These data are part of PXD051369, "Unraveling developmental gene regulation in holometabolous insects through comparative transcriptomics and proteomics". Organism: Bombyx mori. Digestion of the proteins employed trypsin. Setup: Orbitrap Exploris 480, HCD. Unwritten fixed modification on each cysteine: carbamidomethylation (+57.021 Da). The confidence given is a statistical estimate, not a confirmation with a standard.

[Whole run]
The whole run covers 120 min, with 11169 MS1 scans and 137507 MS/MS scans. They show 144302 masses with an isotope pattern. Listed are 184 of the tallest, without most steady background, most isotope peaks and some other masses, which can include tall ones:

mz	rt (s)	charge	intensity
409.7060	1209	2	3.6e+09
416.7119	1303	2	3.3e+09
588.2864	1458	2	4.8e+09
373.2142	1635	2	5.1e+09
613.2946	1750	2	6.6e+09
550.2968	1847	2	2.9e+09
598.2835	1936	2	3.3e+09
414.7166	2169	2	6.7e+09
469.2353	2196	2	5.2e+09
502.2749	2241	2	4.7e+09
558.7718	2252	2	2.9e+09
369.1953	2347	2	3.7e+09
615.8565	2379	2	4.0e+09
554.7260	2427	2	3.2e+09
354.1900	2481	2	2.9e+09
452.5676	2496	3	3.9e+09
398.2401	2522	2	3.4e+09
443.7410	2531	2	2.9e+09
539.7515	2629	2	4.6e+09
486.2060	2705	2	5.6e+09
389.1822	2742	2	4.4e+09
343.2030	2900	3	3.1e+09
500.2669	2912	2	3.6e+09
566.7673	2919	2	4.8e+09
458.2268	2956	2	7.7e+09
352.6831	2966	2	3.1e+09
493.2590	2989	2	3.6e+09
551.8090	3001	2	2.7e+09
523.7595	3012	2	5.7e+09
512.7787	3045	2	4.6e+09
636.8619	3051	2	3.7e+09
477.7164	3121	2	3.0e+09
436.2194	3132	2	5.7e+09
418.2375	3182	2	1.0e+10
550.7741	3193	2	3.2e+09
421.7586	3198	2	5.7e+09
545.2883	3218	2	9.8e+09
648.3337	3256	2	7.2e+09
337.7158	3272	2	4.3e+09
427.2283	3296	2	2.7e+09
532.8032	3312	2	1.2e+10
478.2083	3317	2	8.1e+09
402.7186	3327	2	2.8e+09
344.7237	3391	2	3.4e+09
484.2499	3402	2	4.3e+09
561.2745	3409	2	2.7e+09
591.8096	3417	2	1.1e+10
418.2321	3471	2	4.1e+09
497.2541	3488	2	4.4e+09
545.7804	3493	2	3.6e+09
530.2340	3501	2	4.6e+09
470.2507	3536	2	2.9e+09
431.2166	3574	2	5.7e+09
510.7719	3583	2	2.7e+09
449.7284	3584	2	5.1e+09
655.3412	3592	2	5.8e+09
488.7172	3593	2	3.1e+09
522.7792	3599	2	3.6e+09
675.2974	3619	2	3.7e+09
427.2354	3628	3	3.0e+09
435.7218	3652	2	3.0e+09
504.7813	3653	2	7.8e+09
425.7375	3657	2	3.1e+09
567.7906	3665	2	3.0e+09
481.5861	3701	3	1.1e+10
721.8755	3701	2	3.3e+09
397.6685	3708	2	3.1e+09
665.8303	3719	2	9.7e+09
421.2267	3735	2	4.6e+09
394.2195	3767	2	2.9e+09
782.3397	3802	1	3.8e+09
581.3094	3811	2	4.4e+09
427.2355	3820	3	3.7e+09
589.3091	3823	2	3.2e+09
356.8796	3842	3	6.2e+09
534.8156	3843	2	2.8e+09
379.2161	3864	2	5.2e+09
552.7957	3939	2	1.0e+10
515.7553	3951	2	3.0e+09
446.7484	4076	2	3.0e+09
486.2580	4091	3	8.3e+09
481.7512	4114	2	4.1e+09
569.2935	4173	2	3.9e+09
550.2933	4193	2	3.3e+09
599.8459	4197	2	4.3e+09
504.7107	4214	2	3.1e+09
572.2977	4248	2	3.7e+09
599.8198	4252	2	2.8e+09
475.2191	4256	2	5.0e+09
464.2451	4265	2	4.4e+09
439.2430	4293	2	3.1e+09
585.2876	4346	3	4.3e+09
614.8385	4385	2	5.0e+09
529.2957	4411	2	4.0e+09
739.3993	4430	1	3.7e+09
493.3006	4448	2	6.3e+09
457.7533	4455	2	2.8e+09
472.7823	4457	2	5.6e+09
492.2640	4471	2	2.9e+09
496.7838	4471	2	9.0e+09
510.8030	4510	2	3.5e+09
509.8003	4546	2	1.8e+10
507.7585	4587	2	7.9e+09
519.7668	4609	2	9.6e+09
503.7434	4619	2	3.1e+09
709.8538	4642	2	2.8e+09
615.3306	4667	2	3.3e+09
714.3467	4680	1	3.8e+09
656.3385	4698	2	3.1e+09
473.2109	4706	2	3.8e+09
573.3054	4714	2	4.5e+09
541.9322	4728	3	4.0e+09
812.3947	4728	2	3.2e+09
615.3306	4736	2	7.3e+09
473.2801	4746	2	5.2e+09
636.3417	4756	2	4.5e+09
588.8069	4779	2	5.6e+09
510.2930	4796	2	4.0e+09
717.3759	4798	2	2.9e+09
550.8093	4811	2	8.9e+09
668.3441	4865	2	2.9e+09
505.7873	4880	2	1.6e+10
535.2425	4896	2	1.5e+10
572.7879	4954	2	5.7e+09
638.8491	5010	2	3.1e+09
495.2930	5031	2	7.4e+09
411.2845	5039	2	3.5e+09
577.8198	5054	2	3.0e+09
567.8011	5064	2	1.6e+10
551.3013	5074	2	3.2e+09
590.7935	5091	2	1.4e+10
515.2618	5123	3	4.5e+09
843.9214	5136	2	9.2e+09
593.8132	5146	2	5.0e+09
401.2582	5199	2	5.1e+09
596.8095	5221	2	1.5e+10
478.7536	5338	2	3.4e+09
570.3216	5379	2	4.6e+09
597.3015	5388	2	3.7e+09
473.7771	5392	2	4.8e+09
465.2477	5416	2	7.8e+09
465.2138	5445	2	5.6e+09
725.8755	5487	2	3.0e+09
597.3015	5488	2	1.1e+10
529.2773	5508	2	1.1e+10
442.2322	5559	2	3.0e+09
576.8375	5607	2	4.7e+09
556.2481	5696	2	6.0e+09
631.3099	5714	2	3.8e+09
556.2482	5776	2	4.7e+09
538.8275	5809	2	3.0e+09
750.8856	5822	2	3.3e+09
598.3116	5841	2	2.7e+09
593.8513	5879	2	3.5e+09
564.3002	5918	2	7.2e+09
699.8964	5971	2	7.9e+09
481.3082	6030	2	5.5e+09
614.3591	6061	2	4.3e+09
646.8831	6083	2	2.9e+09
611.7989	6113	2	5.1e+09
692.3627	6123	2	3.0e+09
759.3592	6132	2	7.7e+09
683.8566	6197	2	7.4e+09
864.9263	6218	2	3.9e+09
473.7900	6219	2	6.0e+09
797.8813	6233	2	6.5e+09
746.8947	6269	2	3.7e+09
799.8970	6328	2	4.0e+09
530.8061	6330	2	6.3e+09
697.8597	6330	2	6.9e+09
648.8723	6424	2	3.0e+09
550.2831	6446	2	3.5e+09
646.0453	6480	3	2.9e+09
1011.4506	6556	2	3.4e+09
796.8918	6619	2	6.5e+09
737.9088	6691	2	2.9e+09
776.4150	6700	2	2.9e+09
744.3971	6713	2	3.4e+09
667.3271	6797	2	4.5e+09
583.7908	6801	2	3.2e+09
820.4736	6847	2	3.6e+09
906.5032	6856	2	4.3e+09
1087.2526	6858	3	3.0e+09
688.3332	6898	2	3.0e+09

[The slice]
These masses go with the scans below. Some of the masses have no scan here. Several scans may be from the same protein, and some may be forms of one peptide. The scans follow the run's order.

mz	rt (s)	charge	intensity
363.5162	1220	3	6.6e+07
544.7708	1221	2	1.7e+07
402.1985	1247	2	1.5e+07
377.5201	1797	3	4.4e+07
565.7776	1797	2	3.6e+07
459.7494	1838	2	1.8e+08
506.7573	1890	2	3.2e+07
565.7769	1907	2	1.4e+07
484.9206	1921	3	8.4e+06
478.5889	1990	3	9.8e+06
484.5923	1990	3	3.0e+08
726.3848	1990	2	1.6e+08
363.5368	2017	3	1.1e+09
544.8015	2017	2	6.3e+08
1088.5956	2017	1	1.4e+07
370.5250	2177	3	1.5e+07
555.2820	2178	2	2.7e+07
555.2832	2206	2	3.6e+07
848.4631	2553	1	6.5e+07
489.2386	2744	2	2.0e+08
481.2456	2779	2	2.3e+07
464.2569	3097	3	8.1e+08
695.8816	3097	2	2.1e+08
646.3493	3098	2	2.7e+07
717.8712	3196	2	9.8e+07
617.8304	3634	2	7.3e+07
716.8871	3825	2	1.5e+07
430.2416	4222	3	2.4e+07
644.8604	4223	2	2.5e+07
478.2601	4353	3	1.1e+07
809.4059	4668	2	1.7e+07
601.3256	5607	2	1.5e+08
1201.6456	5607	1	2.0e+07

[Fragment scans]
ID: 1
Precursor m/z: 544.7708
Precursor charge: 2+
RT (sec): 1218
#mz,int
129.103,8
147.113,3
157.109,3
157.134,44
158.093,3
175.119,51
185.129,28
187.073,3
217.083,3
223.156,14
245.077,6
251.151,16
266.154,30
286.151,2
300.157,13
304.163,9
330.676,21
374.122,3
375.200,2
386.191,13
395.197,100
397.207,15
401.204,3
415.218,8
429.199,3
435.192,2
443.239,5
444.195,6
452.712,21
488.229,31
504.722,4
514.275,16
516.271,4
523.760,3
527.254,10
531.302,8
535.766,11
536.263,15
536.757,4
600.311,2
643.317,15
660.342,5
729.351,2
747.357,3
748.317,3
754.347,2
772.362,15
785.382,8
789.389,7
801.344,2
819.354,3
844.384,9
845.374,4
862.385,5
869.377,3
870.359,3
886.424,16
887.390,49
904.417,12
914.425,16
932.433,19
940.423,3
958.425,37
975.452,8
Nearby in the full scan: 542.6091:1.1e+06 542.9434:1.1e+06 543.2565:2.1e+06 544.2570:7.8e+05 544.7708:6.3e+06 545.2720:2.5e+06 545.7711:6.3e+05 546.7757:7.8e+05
Peak assignments: y_1 +R 175.119 | y_2 +E 304.163 | y_4 +AR 531.302 | y_4(2+) 266.154 | y_5 +E 660.342 | y_5(2+) 330.676 | y_6 +E 789.389 | y_6(2+) 395.197 | y_7 +D 904.417 | y_7(2+) 452.712 | y_8 +A 975.452 | y_8(2+) 488.229 | b_2 +LA 185.129 | b_3 +D 300.157 | b_4 +E 429.199 | b_7 +EAR 785.382 | b_8 +E 914.425 | y_1-H2O 157.109 | y_1-NH3 158.093 | y_2-H2O 286.151 | y_3-NH3 443.239 | y_4-NH3 514.275 | y_5-NH3 643.317 | y_6-NH3 772.362 | y_6-H2O(2+) 386.191 | y_7-NH3 887.390 | y_7-NH3(2+) 444.195 | y_8-NH3 958.425 | a_2 157.134 | a_4 401.204 | a_8 886.424 | parent-H2O(2+) 535.766 | parent-NH3(2+) 536.263 | internal AD 187.073 | internal DE-CO 217.083 | internal DE 245.077 | internal DEE 374.122
First choice: LADEEARER
Conf.: 99%
From: Myosin heavy chain, muscle (A0A8R2LWM4)

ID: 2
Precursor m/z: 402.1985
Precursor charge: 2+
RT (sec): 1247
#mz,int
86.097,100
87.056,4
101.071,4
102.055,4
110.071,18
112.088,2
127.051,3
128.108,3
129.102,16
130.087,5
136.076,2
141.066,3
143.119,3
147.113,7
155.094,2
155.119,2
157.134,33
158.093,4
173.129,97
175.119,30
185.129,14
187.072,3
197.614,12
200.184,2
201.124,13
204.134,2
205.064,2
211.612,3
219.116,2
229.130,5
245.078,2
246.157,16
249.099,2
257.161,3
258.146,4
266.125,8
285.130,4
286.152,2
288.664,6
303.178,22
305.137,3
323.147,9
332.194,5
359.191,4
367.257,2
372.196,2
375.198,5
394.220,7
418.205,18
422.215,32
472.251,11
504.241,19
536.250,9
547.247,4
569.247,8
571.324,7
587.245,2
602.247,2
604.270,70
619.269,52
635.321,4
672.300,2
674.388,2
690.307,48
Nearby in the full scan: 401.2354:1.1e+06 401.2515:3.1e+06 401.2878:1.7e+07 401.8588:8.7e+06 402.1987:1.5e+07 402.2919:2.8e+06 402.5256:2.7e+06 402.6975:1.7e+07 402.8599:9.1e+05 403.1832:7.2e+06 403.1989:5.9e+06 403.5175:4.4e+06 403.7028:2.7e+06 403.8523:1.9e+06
Against scan 1, the neutral mass is about 285.14 Da lighter. The peaks in common include scan 1's b_2 and y_1. Shifted by that mass: scan 1's y_4 to 246.157 (y_2 here), y_5 to 375.198 (y_3 here), y_6 to 504.241 (y_4 here), y_7 to 619.269 (y_5 here), y_8 to 690.307 (y_6 here).
Peak assignments: y_1 +R 175.119 | y_2 +A 246.157 | y_3 +E 375.198 | y_4 +E 504.241 | y_5 +D 619.269 | y_6 +A 690.307 | b_2 +LA 185.129 | y_1-NH3 158.093 | y_2-NH3 229.130 | y_5-NH3 602.247 | y_6-H2O 672.300 | a_2 157.134 | internal AD 187.072 | internal DE 245.078 | imm(L/I) 86.097 | imm(E) 102.055 | imm(R-NH3) 112.088
First choice: LADEEAR
Conf.: 99%
From: Myosin heavy chain, muscle (A0A8R2LWM4)

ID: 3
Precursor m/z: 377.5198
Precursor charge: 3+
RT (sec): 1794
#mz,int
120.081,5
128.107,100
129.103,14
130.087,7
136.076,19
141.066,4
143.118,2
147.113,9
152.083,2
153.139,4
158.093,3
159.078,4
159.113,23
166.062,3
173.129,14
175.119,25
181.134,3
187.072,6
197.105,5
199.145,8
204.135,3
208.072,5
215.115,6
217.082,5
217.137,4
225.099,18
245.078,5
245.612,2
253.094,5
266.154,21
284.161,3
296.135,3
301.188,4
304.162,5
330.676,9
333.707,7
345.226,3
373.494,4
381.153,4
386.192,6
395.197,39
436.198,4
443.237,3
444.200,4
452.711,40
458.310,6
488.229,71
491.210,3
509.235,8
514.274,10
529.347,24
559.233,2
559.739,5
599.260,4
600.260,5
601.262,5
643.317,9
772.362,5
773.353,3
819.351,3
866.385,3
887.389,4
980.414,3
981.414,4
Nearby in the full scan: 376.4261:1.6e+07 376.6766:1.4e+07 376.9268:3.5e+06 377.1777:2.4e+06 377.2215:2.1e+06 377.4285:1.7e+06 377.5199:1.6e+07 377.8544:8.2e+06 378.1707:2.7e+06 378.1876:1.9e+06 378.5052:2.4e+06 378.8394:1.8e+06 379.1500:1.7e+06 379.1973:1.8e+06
Against scan 1, the neutral mass is about 42.01 Da heavier. Recurring here: that scan's y_1, y_2, y_4(2+), y_5(2+), y_6(2+), y_7(2+) and y_8(2+).
Peak assignments: y_1 +R 175.119 | y_2 +E 304.162 | y_4(2+) +AR 266.154 | y_5(2+) +E 330.676 | y_6(2+) +E 395.197 | y_7(2+) +D 452.711 | y_8(2+) +A 488.229 | y_1-NH3 158.093 | y_3-NH3 443.237 | y_4-NH3 514.274 | y_5-NH3 643.317 | y_6-NH3 772.362 | y_6-H2O(2+) 386.192 | y_7-NH3 887.389 | y_7-NH3(2+) 444.200 | a_1 128.107 | a_2 199.145 | internal AD-CO 159.078 | internal AD 187.072 | internal DE-CO 217.082 | internal DE 245.078
First choice: (+42.01)-LADEEARER
Conf.: 90%
From: Myosin heavy chain, muscle (A0A8R2LWM4)

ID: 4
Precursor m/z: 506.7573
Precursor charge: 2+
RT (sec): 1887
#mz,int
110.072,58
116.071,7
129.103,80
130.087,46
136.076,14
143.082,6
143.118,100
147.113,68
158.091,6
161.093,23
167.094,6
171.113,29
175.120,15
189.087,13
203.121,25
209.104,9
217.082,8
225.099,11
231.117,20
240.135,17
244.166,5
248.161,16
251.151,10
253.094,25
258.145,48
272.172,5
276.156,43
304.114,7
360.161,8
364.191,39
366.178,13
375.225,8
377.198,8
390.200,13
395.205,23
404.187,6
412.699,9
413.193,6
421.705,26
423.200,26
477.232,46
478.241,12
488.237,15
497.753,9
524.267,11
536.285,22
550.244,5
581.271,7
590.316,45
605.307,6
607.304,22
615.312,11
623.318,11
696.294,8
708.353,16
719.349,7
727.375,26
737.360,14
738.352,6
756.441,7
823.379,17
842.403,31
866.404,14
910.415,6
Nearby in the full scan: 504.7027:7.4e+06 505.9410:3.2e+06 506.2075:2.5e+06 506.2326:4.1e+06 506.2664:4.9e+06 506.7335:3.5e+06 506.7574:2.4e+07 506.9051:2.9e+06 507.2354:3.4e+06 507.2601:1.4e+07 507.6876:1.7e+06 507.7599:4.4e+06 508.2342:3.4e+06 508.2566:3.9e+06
Peak assignments: y_1 +K 147.113 | y_2 +E 276.156 | y_3 +N 390.200 | y_4 +S 477.232 | y_5 +L 590.316 | y_6 +H 727.375 | y_6(2+) 364.191 | y_7 +D 842.403 | y_7(2+) 421.705 | b_2 +GL 171.113 | b_4 +DH 423.200 | b_5 +L 536.285 | b_6 +S 623.318 | b_7 +N 737.360 | b_8 +E 866.404 | y_1-H2O 129.103 | y_1-NH3 130.087 | y_7-H2O(2+) 412.699 | y_7-NH3(2+) 413.193 | b_6-H2O 605.307 | b_7-H2O 719.349 | a_2 143.118 | a_3 258.145 | a_4 395.205 | parent-H2O(2+) 497.753 | internal DH-CO 225.099 | internal HL 251.151 | internal DH 253.094 | internal LDH 366.178 | imm(H) 110.072
First choice: GLDHLSNEK
Conf.: 99%
From: Myosin heavy chain, muscle (A0A8R2LWM4)

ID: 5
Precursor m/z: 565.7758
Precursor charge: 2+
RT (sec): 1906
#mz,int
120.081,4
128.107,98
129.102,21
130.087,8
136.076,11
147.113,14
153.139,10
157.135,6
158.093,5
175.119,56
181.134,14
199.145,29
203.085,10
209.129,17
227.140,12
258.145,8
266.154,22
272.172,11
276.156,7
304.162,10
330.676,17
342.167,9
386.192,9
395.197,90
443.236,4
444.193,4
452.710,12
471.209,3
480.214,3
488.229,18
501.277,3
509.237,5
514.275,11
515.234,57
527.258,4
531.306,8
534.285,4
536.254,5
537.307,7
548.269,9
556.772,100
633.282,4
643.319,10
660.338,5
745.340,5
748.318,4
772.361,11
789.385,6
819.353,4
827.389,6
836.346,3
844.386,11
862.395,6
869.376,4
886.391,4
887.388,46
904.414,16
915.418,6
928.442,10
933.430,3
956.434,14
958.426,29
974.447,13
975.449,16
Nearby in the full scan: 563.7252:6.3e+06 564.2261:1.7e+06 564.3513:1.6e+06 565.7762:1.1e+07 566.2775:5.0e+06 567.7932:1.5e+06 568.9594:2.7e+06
Same neutral mass as scan 3, at another charge, but 2 min later. The peaks in common include scan 3's y_1, y_2, y_4(2+), y_5(2+), y_6(2+), y_7(2+) and y_8(2+).
Peak assignments: y_1 +R 175.119 | y_2 +E 304.162 | y_4 +AR 531.306 | y_4(2+) 266.154 | y_5 +E 660.338 | y_5(2+) 330.676 | y_6 +E 789.385 | y_6(2+) 395.197 | y_7 +D 904.414 | y_7(2+) 452.710 | y_8 +A 975.449 | y_8(2+) 488.229 | b_2 +(+42.01)-LA 227.140 | b_3 +D 342.167 | b_4 +E 471.209 | b_7 +EAR 827.389 | b_8 +E 956.434 | y_1-NH3 158.093 | y_3-NH3 443.236 | y_4-NH3 514.275 | y_5-NH3 643.319 | y_6-NH3 772.361 | y_6-H2O(2+) 386.192 | y_7-NH3 887.388 | y_7-NH3(2+) 444.193 | y_8-NH3 958.426 | b_2-H2O 209.129 | a_1 128.107 | a_2 199.145 | a_8 928.442 | parent-H2O(2+) 556.772
First choice: (+42.01)-LADEEARER
Conf.: 80%
Competing matches: none of these [20%]
From: Myosin heavy chain, muscle (A0A8R2LWM4), if the peptide is right

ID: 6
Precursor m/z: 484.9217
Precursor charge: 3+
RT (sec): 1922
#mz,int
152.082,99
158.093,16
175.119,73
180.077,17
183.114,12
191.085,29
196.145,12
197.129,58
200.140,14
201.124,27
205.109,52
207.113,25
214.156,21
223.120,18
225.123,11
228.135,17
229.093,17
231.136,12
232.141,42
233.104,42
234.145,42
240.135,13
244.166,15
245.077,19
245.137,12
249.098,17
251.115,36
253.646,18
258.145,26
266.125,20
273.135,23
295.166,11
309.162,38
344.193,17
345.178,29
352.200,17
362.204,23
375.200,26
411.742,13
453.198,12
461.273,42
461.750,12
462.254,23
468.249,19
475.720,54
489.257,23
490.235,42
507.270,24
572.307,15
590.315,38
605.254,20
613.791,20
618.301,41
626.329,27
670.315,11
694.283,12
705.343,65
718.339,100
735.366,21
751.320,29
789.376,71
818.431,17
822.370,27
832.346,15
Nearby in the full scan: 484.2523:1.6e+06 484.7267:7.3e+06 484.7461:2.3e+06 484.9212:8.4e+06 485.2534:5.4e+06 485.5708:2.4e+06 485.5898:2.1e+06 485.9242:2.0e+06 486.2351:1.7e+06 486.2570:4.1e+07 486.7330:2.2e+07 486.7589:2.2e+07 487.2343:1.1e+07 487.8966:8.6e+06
Peak assignments: y_2 +SK 234.145 | y_3 +Q 362.204 | y_4 +V 461.273 | y_5 +E 590.315 | y_6 +N(+0.98) 705.343 | y_7 +L 818.431 | b_4 507.270 | y_3-H2O 344.193 | y_3-NH3 345.178 | y_5-H2O 572.307 | b_2-NH3 225.123 | b_3-H2O 352.200 | b_4-H2O 489.257 | b_5-NH3 618.301 | b_5-H2O(2+) 309.162 | a_2 214.156
First choice: QLQHQLN(+0.98)EVQSK
Conf.: 99%
From: Myosin heavy chain, muscle (A0A8R2LWM4)

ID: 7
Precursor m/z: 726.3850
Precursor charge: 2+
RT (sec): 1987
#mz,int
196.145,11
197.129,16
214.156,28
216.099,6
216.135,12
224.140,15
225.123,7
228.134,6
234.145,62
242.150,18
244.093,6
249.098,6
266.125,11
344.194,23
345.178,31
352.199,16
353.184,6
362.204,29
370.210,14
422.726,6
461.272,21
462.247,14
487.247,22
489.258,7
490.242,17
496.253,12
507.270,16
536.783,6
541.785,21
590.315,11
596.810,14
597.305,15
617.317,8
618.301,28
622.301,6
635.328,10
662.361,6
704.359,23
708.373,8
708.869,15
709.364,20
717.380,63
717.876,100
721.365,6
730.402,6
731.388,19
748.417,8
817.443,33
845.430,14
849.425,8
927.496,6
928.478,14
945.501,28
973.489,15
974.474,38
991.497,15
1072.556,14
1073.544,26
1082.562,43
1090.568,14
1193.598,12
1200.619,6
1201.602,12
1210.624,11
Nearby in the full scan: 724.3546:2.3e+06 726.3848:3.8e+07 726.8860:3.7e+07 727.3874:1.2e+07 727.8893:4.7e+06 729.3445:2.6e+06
Compared with scan 6, this peptide measures about 0.99 Da lighter. Shared peaks include scan 6's b_4, y_2, y_3, y_4 and y_5. Shifted by that mass: scan 6's y_6 to 704.359, y_7 to 817.443.
Peak assignments: y_2 +SK 234.145 | y_3 +Q 362.204 | y_4 +V 461.272 | y_5 +E 590.315 | y_6 +N 704.359 | y_7 +L 817.443 | y_8 +Q 945.501 | y_9 +H 1082.562 | y_9(2+) 541.785 | y_10 +Q 1210.624 | y_11(2+) +L 662.361 | b_2 +QL 242.150 | b_3 +Q 370.210 | b_4 +H 507.270 | b_5 +Q 635.328 | b_6 +L 748.417 | b_8 +NE 991.497 | b_8(2+) 496.253 | b_9 +V 1090.568 | y_2-H2O 216.135 | y_3-H2O 344.194 | y_3-NH3 345.178 | y_8-H2O 927.496 | y_8-NH3 928.478 | y_10-NH3 1193.598 | y_10-H2O(2+) 596.810 | y_10-NH3(2+) 597.305 | b_2-H2O 224.140 | b_2-NH3 225.123 | b_3-H2O 352.199 | b_3-NH3 353.184 | b_4-H2O 489.258 | b_4-NH3 490.242 | b_5-H2O 617.317 | b_5-NH3 618.301 | b_6-H2O 730.402 | b_6-NH3 731.388 | b_7-NH3 845.430 | b_7-H2O(2+) 422.726 | b_8-H2O 973.489 | b_8-NH3 974.474 | b_8-H2O(2+) 487.247 | b_9-H2O 1072.556 | b_9-NH3 1073.544 | b_9-H2O(2+) 536.783 | b_10-H2O 1200.619 | b_10-NH3 1201.602 | a_2 214.156 | parent-H2O(2+) 717.380 | parent-NH3(2+) 717.876 | internal QS 216.099 | internal LN 228.134 | internal NE 244.093 | internal QH 266.125
First choice: QLQHQLNEVQSK
Conf.: 99%
From: Myosin heavy chain, muscle (A0A8R2LWM4)

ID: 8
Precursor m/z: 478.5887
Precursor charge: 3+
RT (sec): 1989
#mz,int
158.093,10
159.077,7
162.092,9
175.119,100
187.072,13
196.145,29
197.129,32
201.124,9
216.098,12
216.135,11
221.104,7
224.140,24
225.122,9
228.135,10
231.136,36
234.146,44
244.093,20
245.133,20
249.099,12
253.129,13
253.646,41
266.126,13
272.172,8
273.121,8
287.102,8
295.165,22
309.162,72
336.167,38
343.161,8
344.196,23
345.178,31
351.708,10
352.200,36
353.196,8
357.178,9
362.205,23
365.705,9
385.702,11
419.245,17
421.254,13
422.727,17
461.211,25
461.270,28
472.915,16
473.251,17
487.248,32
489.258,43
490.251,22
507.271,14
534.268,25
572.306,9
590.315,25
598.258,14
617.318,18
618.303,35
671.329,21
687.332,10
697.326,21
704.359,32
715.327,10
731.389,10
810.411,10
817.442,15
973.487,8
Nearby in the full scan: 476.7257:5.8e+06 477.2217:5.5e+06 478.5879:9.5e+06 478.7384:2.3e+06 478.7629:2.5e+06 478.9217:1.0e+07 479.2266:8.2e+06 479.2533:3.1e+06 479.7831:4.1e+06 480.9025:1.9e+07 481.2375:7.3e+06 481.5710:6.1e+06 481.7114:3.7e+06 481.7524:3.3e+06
Peak assignments: -
First choice: unassigned

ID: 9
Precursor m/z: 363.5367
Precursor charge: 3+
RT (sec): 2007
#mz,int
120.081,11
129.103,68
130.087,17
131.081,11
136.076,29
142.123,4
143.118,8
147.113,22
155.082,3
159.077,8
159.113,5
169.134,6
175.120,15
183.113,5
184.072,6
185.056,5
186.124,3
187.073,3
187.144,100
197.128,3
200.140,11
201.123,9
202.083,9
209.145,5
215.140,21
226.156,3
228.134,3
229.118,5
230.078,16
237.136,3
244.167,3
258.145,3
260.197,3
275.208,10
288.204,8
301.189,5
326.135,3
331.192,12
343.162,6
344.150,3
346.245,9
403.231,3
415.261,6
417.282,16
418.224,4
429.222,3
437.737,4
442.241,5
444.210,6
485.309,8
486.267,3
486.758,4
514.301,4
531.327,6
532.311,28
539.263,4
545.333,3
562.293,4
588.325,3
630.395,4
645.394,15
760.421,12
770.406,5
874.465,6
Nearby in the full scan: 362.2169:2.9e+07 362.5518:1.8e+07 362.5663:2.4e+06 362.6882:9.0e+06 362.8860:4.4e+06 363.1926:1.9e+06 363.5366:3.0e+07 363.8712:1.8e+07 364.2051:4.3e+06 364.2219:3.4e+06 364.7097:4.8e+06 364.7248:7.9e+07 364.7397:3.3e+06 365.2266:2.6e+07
Peak assignments: y_1 +K 147.113 | y_2 +K 275.208 | y_3 +A 346.245 | y_4 +A 417.282 | y_4(2+) 209.145 | y_5 +D 532.311 | y_6 +L 645.394 | y_7 +D 760.421 | y_8 +N 874.465 | y_8(2+) 437.737 | b_2 +TL 215.140 | b_4 +ND 444.210 | y_1-H2O 129.103 | y_1-NH3 130.087 | y_5-H2O 514.301 | y_5-NH3(2+) 258.145 | y_8-NH3(2+) 429.222 | b_2-H2O 197.128 | a_2 187.144 | a_3 301.189 | internal DA-CO 159.077 | internal DA 187.073 | internal AK 200.140 | internal DL-CO 201.123 | internal ND-CO 202.083 | internal LN 228.134 | internal DL 229.118 | internal ND 230.078 | internal LND 343.162
First choice: TLNDLDAAKK
Conf.: 99%
From: Myosin heavy chain, muscle (A0A8R2LWM4)

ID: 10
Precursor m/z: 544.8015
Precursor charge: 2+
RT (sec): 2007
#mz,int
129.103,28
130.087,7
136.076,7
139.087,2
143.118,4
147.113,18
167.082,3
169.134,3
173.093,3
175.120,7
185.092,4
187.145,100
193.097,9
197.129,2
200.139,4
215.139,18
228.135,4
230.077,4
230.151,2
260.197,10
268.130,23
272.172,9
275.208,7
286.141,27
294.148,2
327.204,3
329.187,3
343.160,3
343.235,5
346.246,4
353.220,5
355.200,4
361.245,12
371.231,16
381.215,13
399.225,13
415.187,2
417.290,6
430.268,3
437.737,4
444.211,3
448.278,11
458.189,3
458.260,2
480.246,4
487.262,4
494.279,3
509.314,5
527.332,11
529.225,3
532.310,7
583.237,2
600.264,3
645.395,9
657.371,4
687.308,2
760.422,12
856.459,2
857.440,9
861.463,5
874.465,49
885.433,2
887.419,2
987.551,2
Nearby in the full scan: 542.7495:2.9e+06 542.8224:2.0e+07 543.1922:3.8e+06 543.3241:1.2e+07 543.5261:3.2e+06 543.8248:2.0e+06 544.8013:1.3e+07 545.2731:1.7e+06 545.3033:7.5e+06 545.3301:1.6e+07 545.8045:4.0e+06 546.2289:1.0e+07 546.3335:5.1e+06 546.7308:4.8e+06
The same neutral mass as scan 9, in a different charge state and at about the same time. Shared peaks include that scan's y_1, y_2, y_3, y_5, y_6, y_7, y_8 and y_8(2+).
Peak assignments: y_1 +K 147.113 | y_2 +K 275.208 | y_3 +A 346.246 | y_5 +DA 532.310 | y_6 +L 645.395 | y_7 +D 760.422 | y_8 +N 874.465 | y_8(2+) 437.737 | y_9 +L 987.551 | y_9(2+) 494.279 | b_2 +TL 215.139 | b_3 +N 329.187 | b_4 +D 444.211 | y_1-H2O 129.103 | y_1-NH3 130.087 | y_8-H2O 856.459 | y_8-NH3 857.440 | b_2-H2O 197.129 | a_2 187.145 | internal AK 200.139 | internal LN 228.135 | internal ND 230.077 | internal LND 343.160 | internal DLDA 415.187 | internal NDLD 458.189
First choice: TLNDLDAAKK
Conf.: 99%
From: Myosin heavy chain, muscle (A0A8R2LWM4)

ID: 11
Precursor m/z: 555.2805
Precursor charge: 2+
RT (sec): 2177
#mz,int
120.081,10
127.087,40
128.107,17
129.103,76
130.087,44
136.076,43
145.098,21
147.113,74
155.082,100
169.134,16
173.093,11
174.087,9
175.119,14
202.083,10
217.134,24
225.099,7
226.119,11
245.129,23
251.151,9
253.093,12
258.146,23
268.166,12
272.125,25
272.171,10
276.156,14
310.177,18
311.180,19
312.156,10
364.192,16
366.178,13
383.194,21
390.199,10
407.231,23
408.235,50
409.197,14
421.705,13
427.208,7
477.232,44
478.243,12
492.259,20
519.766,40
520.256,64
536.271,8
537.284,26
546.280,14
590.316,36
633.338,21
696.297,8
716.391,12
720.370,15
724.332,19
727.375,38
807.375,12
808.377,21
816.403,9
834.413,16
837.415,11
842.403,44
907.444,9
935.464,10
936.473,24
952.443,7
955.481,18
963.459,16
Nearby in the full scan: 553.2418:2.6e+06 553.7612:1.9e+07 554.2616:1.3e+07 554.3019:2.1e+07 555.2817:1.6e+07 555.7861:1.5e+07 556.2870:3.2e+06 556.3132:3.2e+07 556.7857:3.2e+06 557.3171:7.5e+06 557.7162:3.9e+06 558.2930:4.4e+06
Relative to scan 4, this peptide measures about 97.05 Da heavier. Recurring here: that scan's y_2, y_3, y_4, y_5, y_6, y_6(2+), y_7 and y_7(2+). Shifted by that mass: scan 4's b_2 to 268.166 (b_3 here), b_4 to 520.256 (b_5 here), b_5 to 633.338 (b_6 here), b_6 to 720.370 (b_7 here), b_7 to 834.413 (b_8 here).
Peak assignments: y_1 +K 147.113 | y_2 +E 276.156 | y_3 +N 390.199 | y_4 +S 477.232 | y_5 +L 590.316 | y_6 +H 727.375 | y_6(2+) 364.192 | y_7 +D 842.403 | y_7(2+) 421.705 | y_8 +L 955.481 | y_8(2+) 478.243 | b_2 +(+26.02)-AG 155.082 | b_3 +L 268.166 | b_4 +D 383.194 | b_5 +H 520.256 | b_6 +L 633.338 | b_7 +S 720.370 | b_8 +N 834.413 | b_9 +E 963.459 | y_1-H2O 129.103 | y_1-NH3 130.087 | y_2-H2O 258.146 | b_8-H2O 816.403 | b_8-NH3(2+) 409.197 | a_2 127.087 | a_5 492.259 | a_9 935.464 | parent-H2O(2+) 546.280 | internal SN-CO 174.087 | internal SN 202.083 | internal DH-CO 225.099 | internal HL 251.151 | internal DH 253.093 | internal LDH 366.178
First choice: (+26.02)-AGLDHLSNEK
Conf.: 65%
Competing matches: none of these [35%]
From: Myosin heavy chain, muscle (A0A8R2LWM4), if the peptide is right

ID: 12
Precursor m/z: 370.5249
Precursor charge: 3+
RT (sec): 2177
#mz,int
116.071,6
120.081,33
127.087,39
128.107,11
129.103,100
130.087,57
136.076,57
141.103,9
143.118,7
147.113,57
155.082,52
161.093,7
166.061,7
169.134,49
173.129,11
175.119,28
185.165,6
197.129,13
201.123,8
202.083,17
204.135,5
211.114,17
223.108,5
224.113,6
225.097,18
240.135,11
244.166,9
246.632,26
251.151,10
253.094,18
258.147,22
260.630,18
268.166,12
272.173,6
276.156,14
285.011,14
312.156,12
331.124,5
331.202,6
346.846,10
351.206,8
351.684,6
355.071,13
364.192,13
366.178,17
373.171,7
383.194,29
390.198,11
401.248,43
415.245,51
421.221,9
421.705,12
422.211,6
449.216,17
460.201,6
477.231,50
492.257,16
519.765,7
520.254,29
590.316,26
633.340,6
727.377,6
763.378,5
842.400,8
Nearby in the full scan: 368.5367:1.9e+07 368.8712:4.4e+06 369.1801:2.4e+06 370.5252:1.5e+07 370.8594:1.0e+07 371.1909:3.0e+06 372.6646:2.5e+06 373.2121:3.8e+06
Relative to scan 4, this peptide measures about 97.05 Da heavier. Shared peaks include that scan's y_2, y_3, y_4, y_5, y_6, y_6(2+), y_7 and y_7(2+). Moved by the same mass: scan 4's b_2 to 268.166 (b_3 here), b_4 to 520.254 (b_5 here), b_5 to 633.340 (b_6 here).
Peak assignments: y_1 +K 147.113 | y_2 +E 276.156 | y_3 +N 390.198 | y_4 +S 477.231 | y_5 +L 590.316 | y_6 +H 727.377 | y_6(2+) 364.192 | y_7 +D 842.400 | y_7(2+) 421.705 | b_2 +(+26.02)-AG 155.082 | b_3 +L 268.166 | b_4 +D 383.194 | b_5 +H 520.254 | b_5(2+) 260.630 | b_6 +L 633.340 | y_1-H2O 129.103 | y_1-NH3 130.087 | y_2-H2O 258.147 | y_3-NH3 373.171 | y_4-NH3 460.201 | b_7-H2O(2+) 351.684 | a_2 127.087 | a_5 492.257 | internal SNE 331.124 | internal LDH 366.178
First choice: (+26.02)-AGLDHLSNEK
Conf.: 80%
Competing matches: none of these [20%]
From: Myosin heavy chain, muscle (A0A8R2LWM4), if the peptide is right

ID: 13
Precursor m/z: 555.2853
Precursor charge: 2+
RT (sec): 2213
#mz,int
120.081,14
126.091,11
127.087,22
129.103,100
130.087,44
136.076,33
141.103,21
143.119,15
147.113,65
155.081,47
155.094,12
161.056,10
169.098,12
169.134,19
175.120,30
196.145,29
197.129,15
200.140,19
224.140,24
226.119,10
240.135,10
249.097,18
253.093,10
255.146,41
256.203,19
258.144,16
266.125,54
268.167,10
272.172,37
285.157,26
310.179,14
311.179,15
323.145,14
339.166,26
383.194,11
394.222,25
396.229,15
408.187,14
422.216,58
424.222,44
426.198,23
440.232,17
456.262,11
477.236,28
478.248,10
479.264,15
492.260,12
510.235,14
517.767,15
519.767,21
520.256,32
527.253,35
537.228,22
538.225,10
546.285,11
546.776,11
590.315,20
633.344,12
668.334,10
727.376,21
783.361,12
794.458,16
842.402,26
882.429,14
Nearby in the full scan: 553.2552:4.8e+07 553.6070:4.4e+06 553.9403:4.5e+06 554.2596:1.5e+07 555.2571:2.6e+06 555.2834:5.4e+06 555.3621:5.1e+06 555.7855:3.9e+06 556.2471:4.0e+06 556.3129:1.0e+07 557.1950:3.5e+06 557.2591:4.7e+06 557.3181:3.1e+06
Against scan 4, the neutral mass is about 97.06 Da heavier. Recurring here: that scan's y_1, y_4, y_5, y_6 and y_7. Moved by the same mass: scan 4's b_2 to 268.167 (b_3 here), b_4 to 520.256 (b_5 here), b_5 to 633.344 (b_6 here).
Peak assignments: y_1 +K 147.113 | y_4 +SNE 477.236 | y_5 +L 590.315 | y_6 +H 727.376 | y_7 +D 842.402 | y_8(2+) +L 478.248 | b_2 +(+26.02)-AG 155.081 | b_3 +L 268.167 | b_4 +D 383.194 | b_5 +H 520.256 | b_6 +L 633.344 | y_1-H2O 129.103 | y_1-NH3 130.087 | y_2-H2O 258.144 | a_2 127.087 | a_5 492.260 | parent-H2O(2+) 546.285 | parent-NH3(2+) 546.776 | internal LDHL 479.264
First choice: (+26.02)-AGLDHLSNEK
Conf.: 60%
Competing matches: none of these [40%]
From: Myosin heavy chain, muscle (A0A8R2LWM4), if the peptide is right

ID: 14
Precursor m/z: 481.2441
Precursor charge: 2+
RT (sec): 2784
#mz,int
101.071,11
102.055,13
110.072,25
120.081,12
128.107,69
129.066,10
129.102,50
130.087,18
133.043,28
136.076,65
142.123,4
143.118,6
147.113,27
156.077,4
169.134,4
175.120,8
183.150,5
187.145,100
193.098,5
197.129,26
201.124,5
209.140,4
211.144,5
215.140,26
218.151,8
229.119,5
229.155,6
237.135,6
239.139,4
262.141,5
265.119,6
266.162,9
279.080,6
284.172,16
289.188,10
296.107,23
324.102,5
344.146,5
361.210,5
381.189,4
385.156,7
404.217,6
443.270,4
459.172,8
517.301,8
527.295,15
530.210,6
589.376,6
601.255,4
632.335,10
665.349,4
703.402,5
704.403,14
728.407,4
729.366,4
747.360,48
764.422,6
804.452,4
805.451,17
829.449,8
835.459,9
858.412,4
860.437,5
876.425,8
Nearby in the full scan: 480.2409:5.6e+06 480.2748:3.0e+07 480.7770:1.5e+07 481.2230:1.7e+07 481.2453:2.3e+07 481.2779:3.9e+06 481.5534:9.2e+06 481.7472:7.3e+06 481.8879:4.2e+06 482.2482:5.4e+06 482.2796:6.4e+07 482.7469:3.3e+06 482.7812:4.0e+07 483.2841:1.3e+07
Against scan 9, this peptide measures about 127.11 Da lighter. Recurring here: scan 9's b_2 and y_1. Moved by the same mass: scan 9's y_8 to 747.360 (y_7 here).
Peak assignments: y_1 +K 147.113 | y_2 +A 218.151 | y_3 +A 289.188 | y_4 +D 404.217 | y_5 +L 517.301 | y_7 +N(+0.98)D 747.360 | y_8 +L 860.437 | b_2 +TL 215.140 | y_1-H2O 129.102 | y_1-NH3 130.087 | y_2-NH3 201.124 | b_2-H2O 197.129 | a_2 187.145 | internal LN(+0.98)D 344.146 | internal N(+0.98)DLD 459.172
First choice: TLN(+0.98)DLDAAK
Conf.: 99%
From: Myosin heavy chain, muscle (A0A8R2LWM4)

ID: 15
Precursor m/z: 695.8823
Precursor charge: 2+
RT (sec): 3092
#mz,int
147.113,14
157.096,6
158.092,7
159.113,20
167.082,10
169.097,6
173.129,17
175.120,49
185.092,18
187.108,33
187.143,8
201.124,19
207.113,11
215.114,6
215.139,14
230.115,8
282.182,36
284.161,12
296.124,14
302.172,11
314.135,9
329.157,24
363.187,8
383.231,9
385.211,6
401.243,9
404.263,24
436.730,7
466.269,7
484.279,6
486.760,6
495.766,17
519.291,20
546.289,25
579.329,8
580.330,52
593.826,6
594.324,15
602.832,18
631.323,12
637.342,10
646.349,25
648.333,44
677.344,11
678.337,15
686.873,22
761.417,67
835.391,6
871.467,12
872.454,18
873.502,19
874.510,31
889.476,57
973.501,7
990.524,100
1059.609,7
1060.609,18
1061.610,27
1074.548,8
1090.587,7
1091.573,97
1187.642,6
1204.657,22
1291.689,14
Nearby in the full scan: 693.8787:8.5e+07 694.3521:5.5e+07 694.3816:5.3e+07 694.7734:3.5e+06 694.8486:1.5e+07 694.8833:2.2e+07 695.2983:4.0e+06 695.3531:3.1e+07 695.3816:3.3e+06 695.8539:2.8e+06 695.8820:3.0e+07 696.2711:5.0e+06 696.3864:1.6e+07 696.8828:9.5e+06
Peak assignments: y_1 +R 175.120 | y_3 +TK 404.263 | y_4 +D 519.291 | y_5 +E 648.333 | y_6 +L 761.417 | y_7 +Q 889.476 | y_8 +T 990.524 | y_8(2+) 495.766 | y_9 +T 1091.573 | y_9(2+) 546.289 | y_10 +L 1204.657 | y_10(2+) 602.832 | y_11 +S 1291.689 | y_11(2+) 646.349 | b_2 +VS 187.108 | b_4 +LT 401.243 | y_1-NH3 158.092 | y_7-H2O 871.467 | y_7-NH3 872.454 | y_7-NH3(2+) 436.730 | y_8-NH3 973.501 | y_8-H2O(2+) 486.760 | y_9-NH3 1074.548 | y_10-H2O(2+) 593.826 | y_10-NH3(2+) 594.324 | y_11-H2O(2+) 637.342 | b_2-H2O 169.097 | b_3-H2O 282.182 | b_4-H2O 383.231 | b_5-H2O 484.279 | a_2 159.113 | parent-H2O(2+) 686.873 | internal SL-CO 173.129 | internal SL 201.124 | internal LT 215.139 | internal TQ 230.115 | internal SLT-H2O 284.161 | internal SLT 302.172
First choice: VSLTTQLEDTKR
Conf.: 99%
From: Myosin heavy chain, muscle (A0A8R2LWM4)

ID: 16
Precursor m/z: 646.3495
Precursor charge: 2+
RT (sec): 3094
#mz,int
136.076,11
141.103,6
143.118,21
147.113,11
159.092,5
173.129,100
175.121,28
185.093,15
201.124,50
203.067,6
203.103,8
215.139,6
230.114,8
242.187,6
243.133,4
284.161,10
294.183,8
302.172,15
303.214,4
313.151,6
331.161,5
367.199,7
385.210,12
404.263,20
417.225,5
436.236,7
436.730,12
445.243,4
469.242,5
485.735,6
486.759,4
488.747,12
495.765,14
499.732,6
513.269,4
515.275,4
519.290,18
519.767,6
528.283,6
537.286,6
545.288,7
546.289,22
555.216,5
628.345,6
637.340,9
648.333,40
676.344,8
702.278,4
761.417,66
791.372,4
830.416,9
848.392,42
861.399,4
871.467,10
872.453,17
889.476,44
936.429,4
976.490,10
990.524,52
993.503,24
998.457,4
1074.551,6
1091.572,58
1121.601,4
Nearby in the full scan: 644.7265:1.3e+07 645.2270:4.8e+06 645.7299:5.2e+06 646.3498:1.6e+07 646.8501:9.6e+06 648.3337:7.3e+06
Against scan 15, this peptide measures about 99.07 Da lighter. The two peak together, so the shorter may have broken off the longer in the ion source. Recurring here: scan 15's y_4, y_5, y_6, y_7, y_8, y_8(2+), y_9 and y_9(2+). Shifted by that mass: scan 15's b_4 to 302.172 (b_3 here).
Peak assignments: y_1 +R 175.121 | y_2 +K 303.214 | y_3 +T 404.263 | y_4 +D 519.290 | y_5 +E 648.333 | y_6 +L 761.417 | y_7 +Q 889.476 | y_7(2+) 445.243 | y_8 +T 990.524 | y_8(2+) 495.765 | y_9 +T 1091.572 | y_9(2+) 546.289 | b_2 +SL 201.124 | b_3 +T 302.172 | y_7-H2O 871.467 | y_7-NH3 872.453 | y_7-H2O(2+) 436.236 | y_7-NH3(2+) 436.730 | y_8-H2O(2+) 486.759 | y_9-NH3 1074.551 | y_9-H2O(2+) 537.286 | b_3-H2O 284.161 | b_4-H2O 385.210 | b_5-H2O 513.269 | a_2 173.129 | parent-H2O(2+) 637.340 | internal TT-H2O 185.093 | internal TT 203.103 | internal LT 215.139 | internal TQ 230.114 | internal LE 243.133 | internal TTQ-H2O 313.151 | internal TTQ 331.161
First choice: SLTTQLEDTKR
Conf.: 99%
From: Myosin heavy chain, muscle (A0A8R2LWM4)

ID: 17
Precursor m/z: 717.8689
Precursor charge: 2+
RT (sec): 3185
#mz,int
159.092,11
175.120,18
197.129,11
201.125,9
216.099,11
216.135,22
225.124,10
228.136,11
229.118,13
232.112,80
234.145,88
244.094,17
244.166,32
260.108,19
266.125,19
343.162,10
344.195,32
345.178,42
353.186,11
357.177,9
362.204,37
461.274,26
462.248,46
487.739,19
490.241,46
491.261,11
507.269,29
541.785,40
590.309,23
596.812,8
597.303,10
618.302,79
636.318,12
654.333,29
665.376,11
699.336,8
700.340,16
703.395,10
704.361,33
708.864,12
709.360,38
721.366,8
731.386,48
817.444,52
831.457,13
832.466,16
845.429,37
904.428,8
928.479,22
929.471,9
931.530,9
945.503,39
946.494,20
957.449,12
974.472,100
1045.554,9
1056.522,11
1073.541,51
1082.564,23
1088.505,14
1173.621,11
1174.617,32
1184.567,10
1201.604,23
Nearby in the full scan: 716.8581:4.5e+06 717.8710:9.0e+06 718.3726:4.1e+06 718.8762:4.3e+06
Against scan 7, the neutral mass is about 17.03 Da lighter. The peaks in common include scan 7's y_2, y_3, y_4, y_6, y_7, y_8, y_9 and y_9(2+). Shifted by that mass: that scan's b_2 to 225.124, b_3 to 353.186, b_4 to 490.241, b_5 to 618.302, b_6 to 731.386.
Peak assignments: y_2 +SK 234.145 | y_3 +Q 362.204 | y_4 +V 461.274 | y_6 +NE 704.361 | y_7 +L 817.444 | y_8 +Q 945.503 | y_9 +H 1082.564 | y_9(2+) 541.785 | b_2 +(-17.03)-QL 225.124 | b_3 +Q 353.186 | b_4 +H 490.241 | b_5 +Q 618.302 | b_6 +L 731.386 | b_7 +N 845.429 | b_8 +E 974.472 | b_8(2+) 487.739 | b_9 +V 1073.541 | b_10 +Q 1201.604 | y_2-H2O 216.135 | y_3-H2O 344.195 | y_3-NH3 345.178 | y_8-NH3 928.479 | y_10-H2O(2+) 596.812 | y_10-NH3(2+) 597.303 | b_8-NH3 957.449 | b_9-NH3 1056.522 | b_10-NH3 1184.567 | a_2 197.129 | a_4 462.248 | a_5 590.309 | a_6 703.395 | parent-H2O(2+) 708.864 | parent-NH3(2+) 709.360 | internal EV-CO 201.125 | internal QS 216.099 | internal LN 228.136 | internal EV 229.118 | internal NE 244.094 | internal QH 266.125 | internal NEV 343.162 | internal LNE 357.177 | internal LQHQ 507.269
First choice: (-17.03)-QLQHQLNEVQSK
Conf.: 99%
From: Myosin heavy chain, muscle (A0A8R2LWM4)

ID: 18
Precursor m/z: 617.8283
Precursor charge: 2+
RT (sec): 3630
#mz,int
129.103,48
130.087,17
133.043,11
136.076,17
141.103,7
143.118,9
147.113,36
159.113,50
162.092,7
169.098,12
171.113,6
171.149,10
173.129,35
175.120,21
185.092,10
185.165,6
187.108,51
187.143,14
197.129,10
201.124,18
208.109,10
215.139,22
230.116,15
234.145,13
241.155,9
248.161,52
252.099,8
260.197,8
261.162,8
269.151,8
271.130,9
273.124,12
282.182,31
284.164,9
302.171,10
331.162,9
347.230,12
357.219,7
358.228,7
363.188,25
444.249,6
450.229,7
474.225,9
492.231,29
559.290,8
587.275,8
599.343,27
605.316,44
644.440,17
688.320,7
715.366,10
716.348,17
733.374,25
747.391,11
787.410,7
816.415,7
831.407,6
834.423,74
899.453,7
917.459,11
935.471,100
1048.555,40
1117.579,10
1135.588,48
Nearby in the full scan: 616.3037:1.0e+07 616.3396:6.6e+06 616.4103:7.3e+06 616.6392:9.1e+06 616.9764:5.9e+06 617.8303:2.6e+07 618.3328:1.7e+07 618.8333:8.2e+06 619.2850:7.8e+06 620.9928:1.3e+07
Compared with scan 15, this peptide measures about 156.11 Da lighter. Recurring here: scan 15's b_2. Moved by the same mass: scan 15's y_3 to 248.161 (y_2 here), y_4 to 363.188 (y_3 here), y_5 to 492.231 (y_4 here), y_6 to 605.316 (y_5 here), y_7 to 733.374 (y_6 here).
Peak assignments: y_1 +K 147.113 | y_2 +T 248.161 | y_3 +D 363.188 | y_4 +E 492.231 | y_5 +L 605.316 | y_6 +Q 733.374 | y_7 +T 834.423 | y_8 +T 935.471 | y_9 +L 1048.555 | y_10 +S 1135.588 | b_2 +VS 187.108 | y_1-H2O 129.103 | y_1-NH3 130.087 | y_4-H2O 474.225 | y_6-H2O 715.366 | y_6-NH3 716.348 | y_7-H2O 816.415 | y_8-H2O 917.459 | y_10-H2O 1117.579 | y_10-H2O(2+) 559.290 | b_2-H2O 169.098 | b_3-H2O 282.182 | a_2 159.113 | internal SL-CO 173.129 | internal LT-CO 187.143 | internal LT-H2O 197.129 | internal SL 201.124 | internal LT 215.139 | internal TQ 230.116 | internal SLT-H2O 284.164 | internal SLT 302.171 | internal TTQ 331.162 | internal LTTQ 444.249
First choice: VSLTTQLEDTK
Conf.: 99%
From: Myosin heavy chain, muscle (A0A8R2LWM4)

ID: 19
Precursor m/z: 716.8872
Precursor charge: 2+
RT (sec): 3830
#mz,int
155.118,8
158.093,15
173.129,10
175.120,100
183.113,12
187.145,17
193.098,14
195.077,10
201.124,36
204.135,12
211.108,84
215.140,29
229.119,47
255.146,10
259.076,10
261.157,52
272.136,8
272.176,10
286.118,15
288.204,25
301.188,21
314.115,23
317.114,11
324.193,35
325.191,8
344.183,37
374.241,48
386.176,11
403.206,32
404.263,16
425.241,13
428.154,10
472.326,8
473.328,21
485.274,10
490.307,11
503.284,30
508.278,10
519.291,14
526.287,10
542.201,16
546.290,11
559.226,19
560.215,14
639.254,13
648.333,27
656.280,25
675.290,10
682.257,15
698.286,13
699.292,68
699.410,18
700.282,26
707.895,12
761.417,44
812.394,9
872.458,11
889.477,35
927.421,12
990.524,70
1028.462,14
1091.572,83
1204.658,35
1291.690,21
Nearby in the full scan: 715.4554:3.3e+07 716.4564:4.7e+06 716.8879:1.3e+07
Compared with scan 15, this peptide measures about 42.01 Da heavier. Recurring here: that scan's y_5, y_6, y_7, y_8, y_9, y_9(2+), y_10 and y_11. Moved by the same mass: that scan's b_2 to 229.119.
Peak assignments: y_1 +R 175.120 | y_3 +TK 404.263 | y_4 +D 519.291 | y_5 +E 648.333 | y_6 +L 761.417 | y_7 +Q 889.477 | y_8 +T 990.524 | y_9 +T 1091.572 | y_9(2+) 546.290 | y_10 +L 1204.658 | y_11 +S 1291.690 | b_2 +(+42.01)-VS 229.119 | y_1-NH3 158.093 | y_7-NH3 872.458 | b_2-H2O 211.108 | b_3-H2O 324.193 | b_4-H2O 425.241 | b_5-H2O 526.287 | a_2 201.124 | internal LT-CO 187.145 | internal LT 215.140
First choice: (+42.01)-VSLTTQLEDTKR
Conf.: 85%
Competing matches: none of these [15%]
From: Myosin heavy chain, muscle (A0A8R2LWM4)

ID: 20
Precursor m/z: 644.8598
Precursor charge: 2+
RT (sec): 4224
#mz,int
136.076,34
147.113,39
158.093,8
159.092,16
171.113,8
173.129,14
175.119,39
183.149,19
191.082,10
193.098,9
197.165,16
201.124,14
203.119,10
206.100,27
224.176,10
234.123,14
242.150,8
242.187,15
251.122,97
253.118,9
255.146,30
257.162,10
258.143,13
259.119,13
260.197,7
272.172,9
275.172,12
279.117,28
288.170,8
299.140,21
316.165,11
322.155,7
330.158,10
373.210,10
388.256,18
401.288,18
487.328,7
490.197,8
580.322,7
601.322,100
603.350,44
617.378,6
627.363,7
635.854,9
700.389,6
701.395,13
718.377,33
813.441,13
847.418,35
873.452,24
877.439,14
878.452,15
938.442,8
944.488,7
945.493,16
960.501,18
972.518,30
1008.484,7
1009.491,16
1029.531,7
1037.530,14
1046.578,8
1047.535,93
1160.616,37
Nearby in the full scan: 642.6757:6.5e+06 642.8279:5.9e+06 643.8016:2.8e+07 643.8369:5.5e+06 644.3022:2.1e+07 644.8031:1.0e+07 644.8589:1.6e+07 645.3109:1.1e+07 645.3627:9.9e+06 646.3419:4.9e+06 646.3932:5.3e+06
Peak assignments: y_1 +R 175.119 | y_3 +LL 401.288 | y_5 +SD 603.350 | y_6 +N(+0.98) 718.377 | y_7 +E 847.418 | y_8 +I 960.501 | y_9 +S 1047.535 | y_10 +L 1160.616 | b_2 +KL 242.187 | y_1-NH3 158.093 | y_9-H2O 1029.531 | b_2-H2O 224.176 | parent-H2O(2+) 635.854
First choice: KLSIEN(+0.98)SDLLR
Conf.: 99%
From: Myosin heavy chain, muscle (A0A8R2LWM4)

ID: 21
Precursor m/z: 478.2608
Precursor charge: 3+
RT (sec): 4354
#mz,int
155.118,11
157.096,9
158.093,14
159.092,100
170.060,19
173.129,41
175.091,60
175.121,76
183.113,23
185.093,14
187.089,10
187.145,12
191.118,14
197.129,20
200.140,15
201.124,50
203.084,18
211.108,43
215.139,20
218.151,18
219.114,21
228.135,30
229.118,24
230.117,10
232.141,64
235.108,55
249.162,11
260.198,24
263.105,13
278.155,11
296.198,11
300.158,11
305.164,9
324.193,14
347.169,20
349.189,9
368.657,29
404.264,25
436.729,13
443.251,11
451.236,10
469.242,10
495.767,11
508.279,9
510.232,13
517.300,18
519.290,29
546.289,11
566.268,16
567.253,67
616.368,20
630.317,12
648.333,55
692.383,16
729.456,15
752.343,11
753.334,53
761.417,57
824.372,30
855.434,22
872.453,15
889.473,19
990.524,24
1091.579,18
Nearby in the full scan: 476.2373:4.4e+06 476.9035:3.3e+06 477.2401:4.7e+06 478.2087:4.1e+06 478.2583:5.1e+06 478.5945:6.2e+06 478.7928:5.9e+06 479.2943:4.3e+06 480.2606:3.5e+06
Same neutral mass as scan 19, at another charge, but 9 min later. Recurring here: scan 19's y_3, y_4, y_5, y_6, y_7, y_8, y_9 and y_9(2+).
Peak assignments: y_1 +R 175.121 | y_3 +TK 404.264 | y_4 +D 519.290 | y_5 +E 648.333 | y_6 +L 761.417 | y_7 +Q 889.473 | y_8 +T 990.524 | y_8(2+) 495.767 | y_9 +T 1091.579 | y_9(2+) 546.289 | b_2 +(+42.01)-VS 229.118 | b_4 +LT 443.251 | y_1-NH3 158.093 | y_5-H2O 630.317 | y_7-NH3 872.453 | y_7-NH3(2+) 436.729 | b_2-H2O 211.108 | b_3-H2O 324.193 | a_2 201.124
First choice: (+42.01)-VSLTTQLEDTKR
Conf.: 85%
Competing matches: none of these [15%]
From: Myosin heavy chain, muscle (A0A8R2LWM4)

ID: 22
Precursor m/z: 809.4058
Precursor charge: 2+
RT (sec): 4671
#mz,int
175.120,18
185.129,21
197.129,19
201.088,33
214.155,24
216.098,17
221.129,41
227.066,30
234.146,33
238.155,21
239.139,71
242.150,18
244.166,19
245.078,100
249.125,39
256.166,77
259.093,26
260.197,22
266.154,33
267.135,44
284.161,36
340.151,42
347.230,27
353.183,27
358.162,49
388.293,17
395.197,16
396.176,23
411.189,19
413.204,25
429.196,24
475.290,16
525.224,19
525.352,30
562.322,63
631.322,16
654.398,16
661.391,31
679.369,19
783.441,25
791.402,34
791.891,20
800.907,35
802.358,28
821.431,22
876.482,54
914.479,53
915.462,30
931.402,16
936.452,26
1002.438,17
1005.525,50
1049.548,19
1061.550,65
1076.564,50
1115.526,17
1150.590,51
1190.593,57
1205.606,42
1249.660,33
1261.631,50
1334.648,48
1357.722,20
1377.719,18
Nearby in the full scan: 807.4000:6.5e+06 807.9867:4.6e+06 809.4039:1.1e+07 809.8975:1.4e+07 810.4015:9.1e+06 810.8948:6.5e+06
Peak assignments: -
First choice: unidentified

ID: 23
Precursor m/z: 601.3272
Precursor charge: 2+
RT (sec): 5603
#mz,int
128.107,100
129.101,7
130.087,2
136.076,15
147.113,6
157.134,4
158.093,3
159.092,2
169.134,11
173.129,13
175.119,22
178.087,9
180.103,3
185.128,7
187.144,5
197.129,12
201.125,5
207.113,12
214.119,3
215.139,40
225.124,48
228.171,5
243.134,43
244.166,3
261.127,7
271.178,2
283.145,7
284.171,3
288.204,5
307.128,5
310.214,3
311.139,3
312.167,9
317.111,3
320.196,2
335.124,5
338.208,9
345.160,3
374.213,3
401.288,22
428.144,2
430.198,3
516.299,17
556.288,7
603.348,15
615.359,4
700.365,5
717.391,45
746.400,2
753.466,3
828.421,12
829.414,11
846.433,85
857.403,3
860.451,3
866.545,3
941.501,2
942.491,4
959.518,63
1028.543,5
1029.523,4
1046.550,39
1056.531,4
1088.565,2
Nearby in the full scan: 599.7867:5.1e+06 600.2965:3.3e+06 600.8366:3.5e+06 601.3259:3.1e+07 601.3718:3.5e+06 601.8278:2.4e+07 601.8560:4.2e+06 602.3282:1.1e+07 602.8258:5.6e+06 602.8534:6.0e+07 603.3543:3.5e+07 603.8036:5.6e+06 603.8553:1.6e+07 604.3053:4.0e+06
Against scan 20, the neutral mass is about 87.07 Da lighter. Shared peaks include that scan's y_1, y_3 and y_5.
Peak assignments: y_1 +R 175.119 | y_2 +L 288.204 | y_3 +L 401.288 | y_5 +SD 603.348 | y_6 +N 717.391 | y_7 +E 846.433 | y_8 +I 959.518 | y_9 +S 1046.550 | b_2 +(+42.01)-LS 243.134 | y_1-NH3 158.093 | y_2-NH3 271.178 | y_6-NH3 700.365 | y_7-H2O 828.421 | y_7-NH3 829.414 | y_8-H2O 941.501 | y_8-NH3 942.491 | y_9-H2O 1028.543 | y_9-NH3 1029.523 | b_2-H2O 225.124 | b_3-H2O 338.208 | a_1 128.107 | a_2 215.139 | internal SI-CO 173.129 | internal SI 201.125 | internal NSD 317.111 | internal NSDL 430.198
First choice: (+42.01)-LSIENSDLLR
Conf.: 85%
Competing matches: none of these [15%]
From: Myosin heavy chain, muscle (A0A8R2LWM4)

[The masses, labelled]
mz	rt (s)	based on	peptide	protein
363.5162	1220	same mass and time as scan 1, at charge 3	LADEEARER	Myosin heavy chain, muscle (A0A8R2LWM4)
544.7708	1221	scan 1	LADEEARER	Myosin heavy chain, muscle (A0A8R2LWM4)
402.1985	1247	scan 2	LADEEAR	Myosin heavy chain, muscle (A0A8R2LWM4)
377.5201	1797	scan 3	(+42.01)-LADEEARER	Myosin heavy chain, muscle (A0A8R2LWM4)
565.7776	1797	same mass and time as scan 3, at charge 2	(+42.01)-LADEEARER	Myosin heavy chain, muscle (A0A8R2LWM4)
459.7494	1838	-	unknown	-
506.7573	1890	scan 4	GLDHLSNEK	Myosin heavy chain, muscle (A0A8R2LWM4)
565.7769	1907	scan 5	(+42.01)-LADEEARER (uncertain)	Myosin heavy chain, muscle (A0A8R2LWM4), if the peptide is right
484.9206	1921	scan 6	QLQHQLN(+0.98)EVQSK	Myosin heavy chain, muscle (A0A8R2LWM4)
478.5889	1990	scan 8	unknown	-
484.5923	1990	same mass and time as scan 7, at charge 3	QLQHQLNEVQSK	Myosin heavy chain, muscle (A0A8R2LWM4)
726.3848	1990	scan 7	QLQHQLNEVQSK	Myosin heavy chain, muscle (A0A8R2LWM4)
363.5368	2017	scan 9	TLNDLDAAKK	Myosin heavy chain, muscle (A0A8R2LWM4)
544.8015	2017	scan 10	TLNDLDAAKK	Myosin heavy chain, muscle (A0A8R2LWM4)
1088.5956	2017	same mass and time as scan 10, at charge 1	TLNDLDAAKK	Myosin heavy chain, muscle (A0A8R2LWM4)
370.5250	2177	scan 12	(+26.02)-AGLDHLSNEK (uncertain)	Myosin heavy chain, muscle (A0A8R2LWM4), if the peptide is right
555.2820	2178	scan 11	(+26.02)-AGLDHLSNEK (uncertain)	Myosin heavy chain, muscle (A0A8R2LWM4), if the peptide is right
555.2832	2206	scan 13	(+26.02)-AGLDHLSNEK (uncertain)	Myosin heavy chain, muscle (A0A8R2LWM4), if the peptide is right
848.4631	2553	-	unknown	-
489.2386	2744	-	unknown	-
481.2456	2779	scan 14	TLN(+0.98)DLDAAK	Myosin heavy chain, muscle (A0A8R2LWM4)
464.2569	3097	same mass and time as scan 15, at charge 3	VSLTTQLEDTKR	Myosin heavy chain, muscle (A0A8R2LWM4)
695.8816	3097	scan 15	VSLTTQLEDTKR	Myosin heavy chain, muscle (A0A8R2LWM4)
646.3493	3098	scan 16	SLTTQLEDTKR	Myosin heavy chain, muscle (A0A8R2LWM4)
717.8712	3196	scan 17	(-17.03)-QLQHQLNEVQSK	Myosin heavy chain, muscle (A0A8R2LWM4)
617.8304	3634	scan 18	VSLTTQLEDTK	Myosin heavy chain, muscle (A0A8R2LWM4)
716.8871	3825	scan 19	(+42.01)-VSLTTQLEDTKR	Myosin heavy chain, muscle (A0A8R2LWM4)
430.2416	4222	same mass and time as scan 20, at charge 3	KLSIEN(+0.98)SDLLR	Myosin heavy chain, muscle (A0A8R2LWM4)
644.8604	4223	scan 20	KLSIEN(+0.98)SDLLR	Myosin heavy chain, muscle (A0A8R2LWM4)
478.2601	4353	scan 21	(+42.01)-VSLTTQLEDTKR	Myosin heavy chain, muscle (A0A8R2LWM4)
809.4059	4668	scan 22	unknown	-
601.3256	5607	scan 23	(+42.01)-LSIENSDLLR	Myosin heavy chain, muscle (A0A8R2LWM4)
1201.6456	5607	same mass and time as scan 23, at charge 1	(+42.01)-LSIENSDLLR	Myosin heavy chain, muscle (A0A8R2LWM4)

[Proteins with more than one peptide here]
- Scans 1, 2, 3, 4, 6, 7, 9, 10, 14, 15, 16, 17, 18, 19, 20, 21 and 23: 11 peptides of Myosin heavy chain, muscle (A0A8R2LWM4). These scans cover residues 1237-1245, 1254-1265, 1272-1292 and 1309-1329 of its 1965 residues. Scans 5, 11, 12 and 13 may belong here too.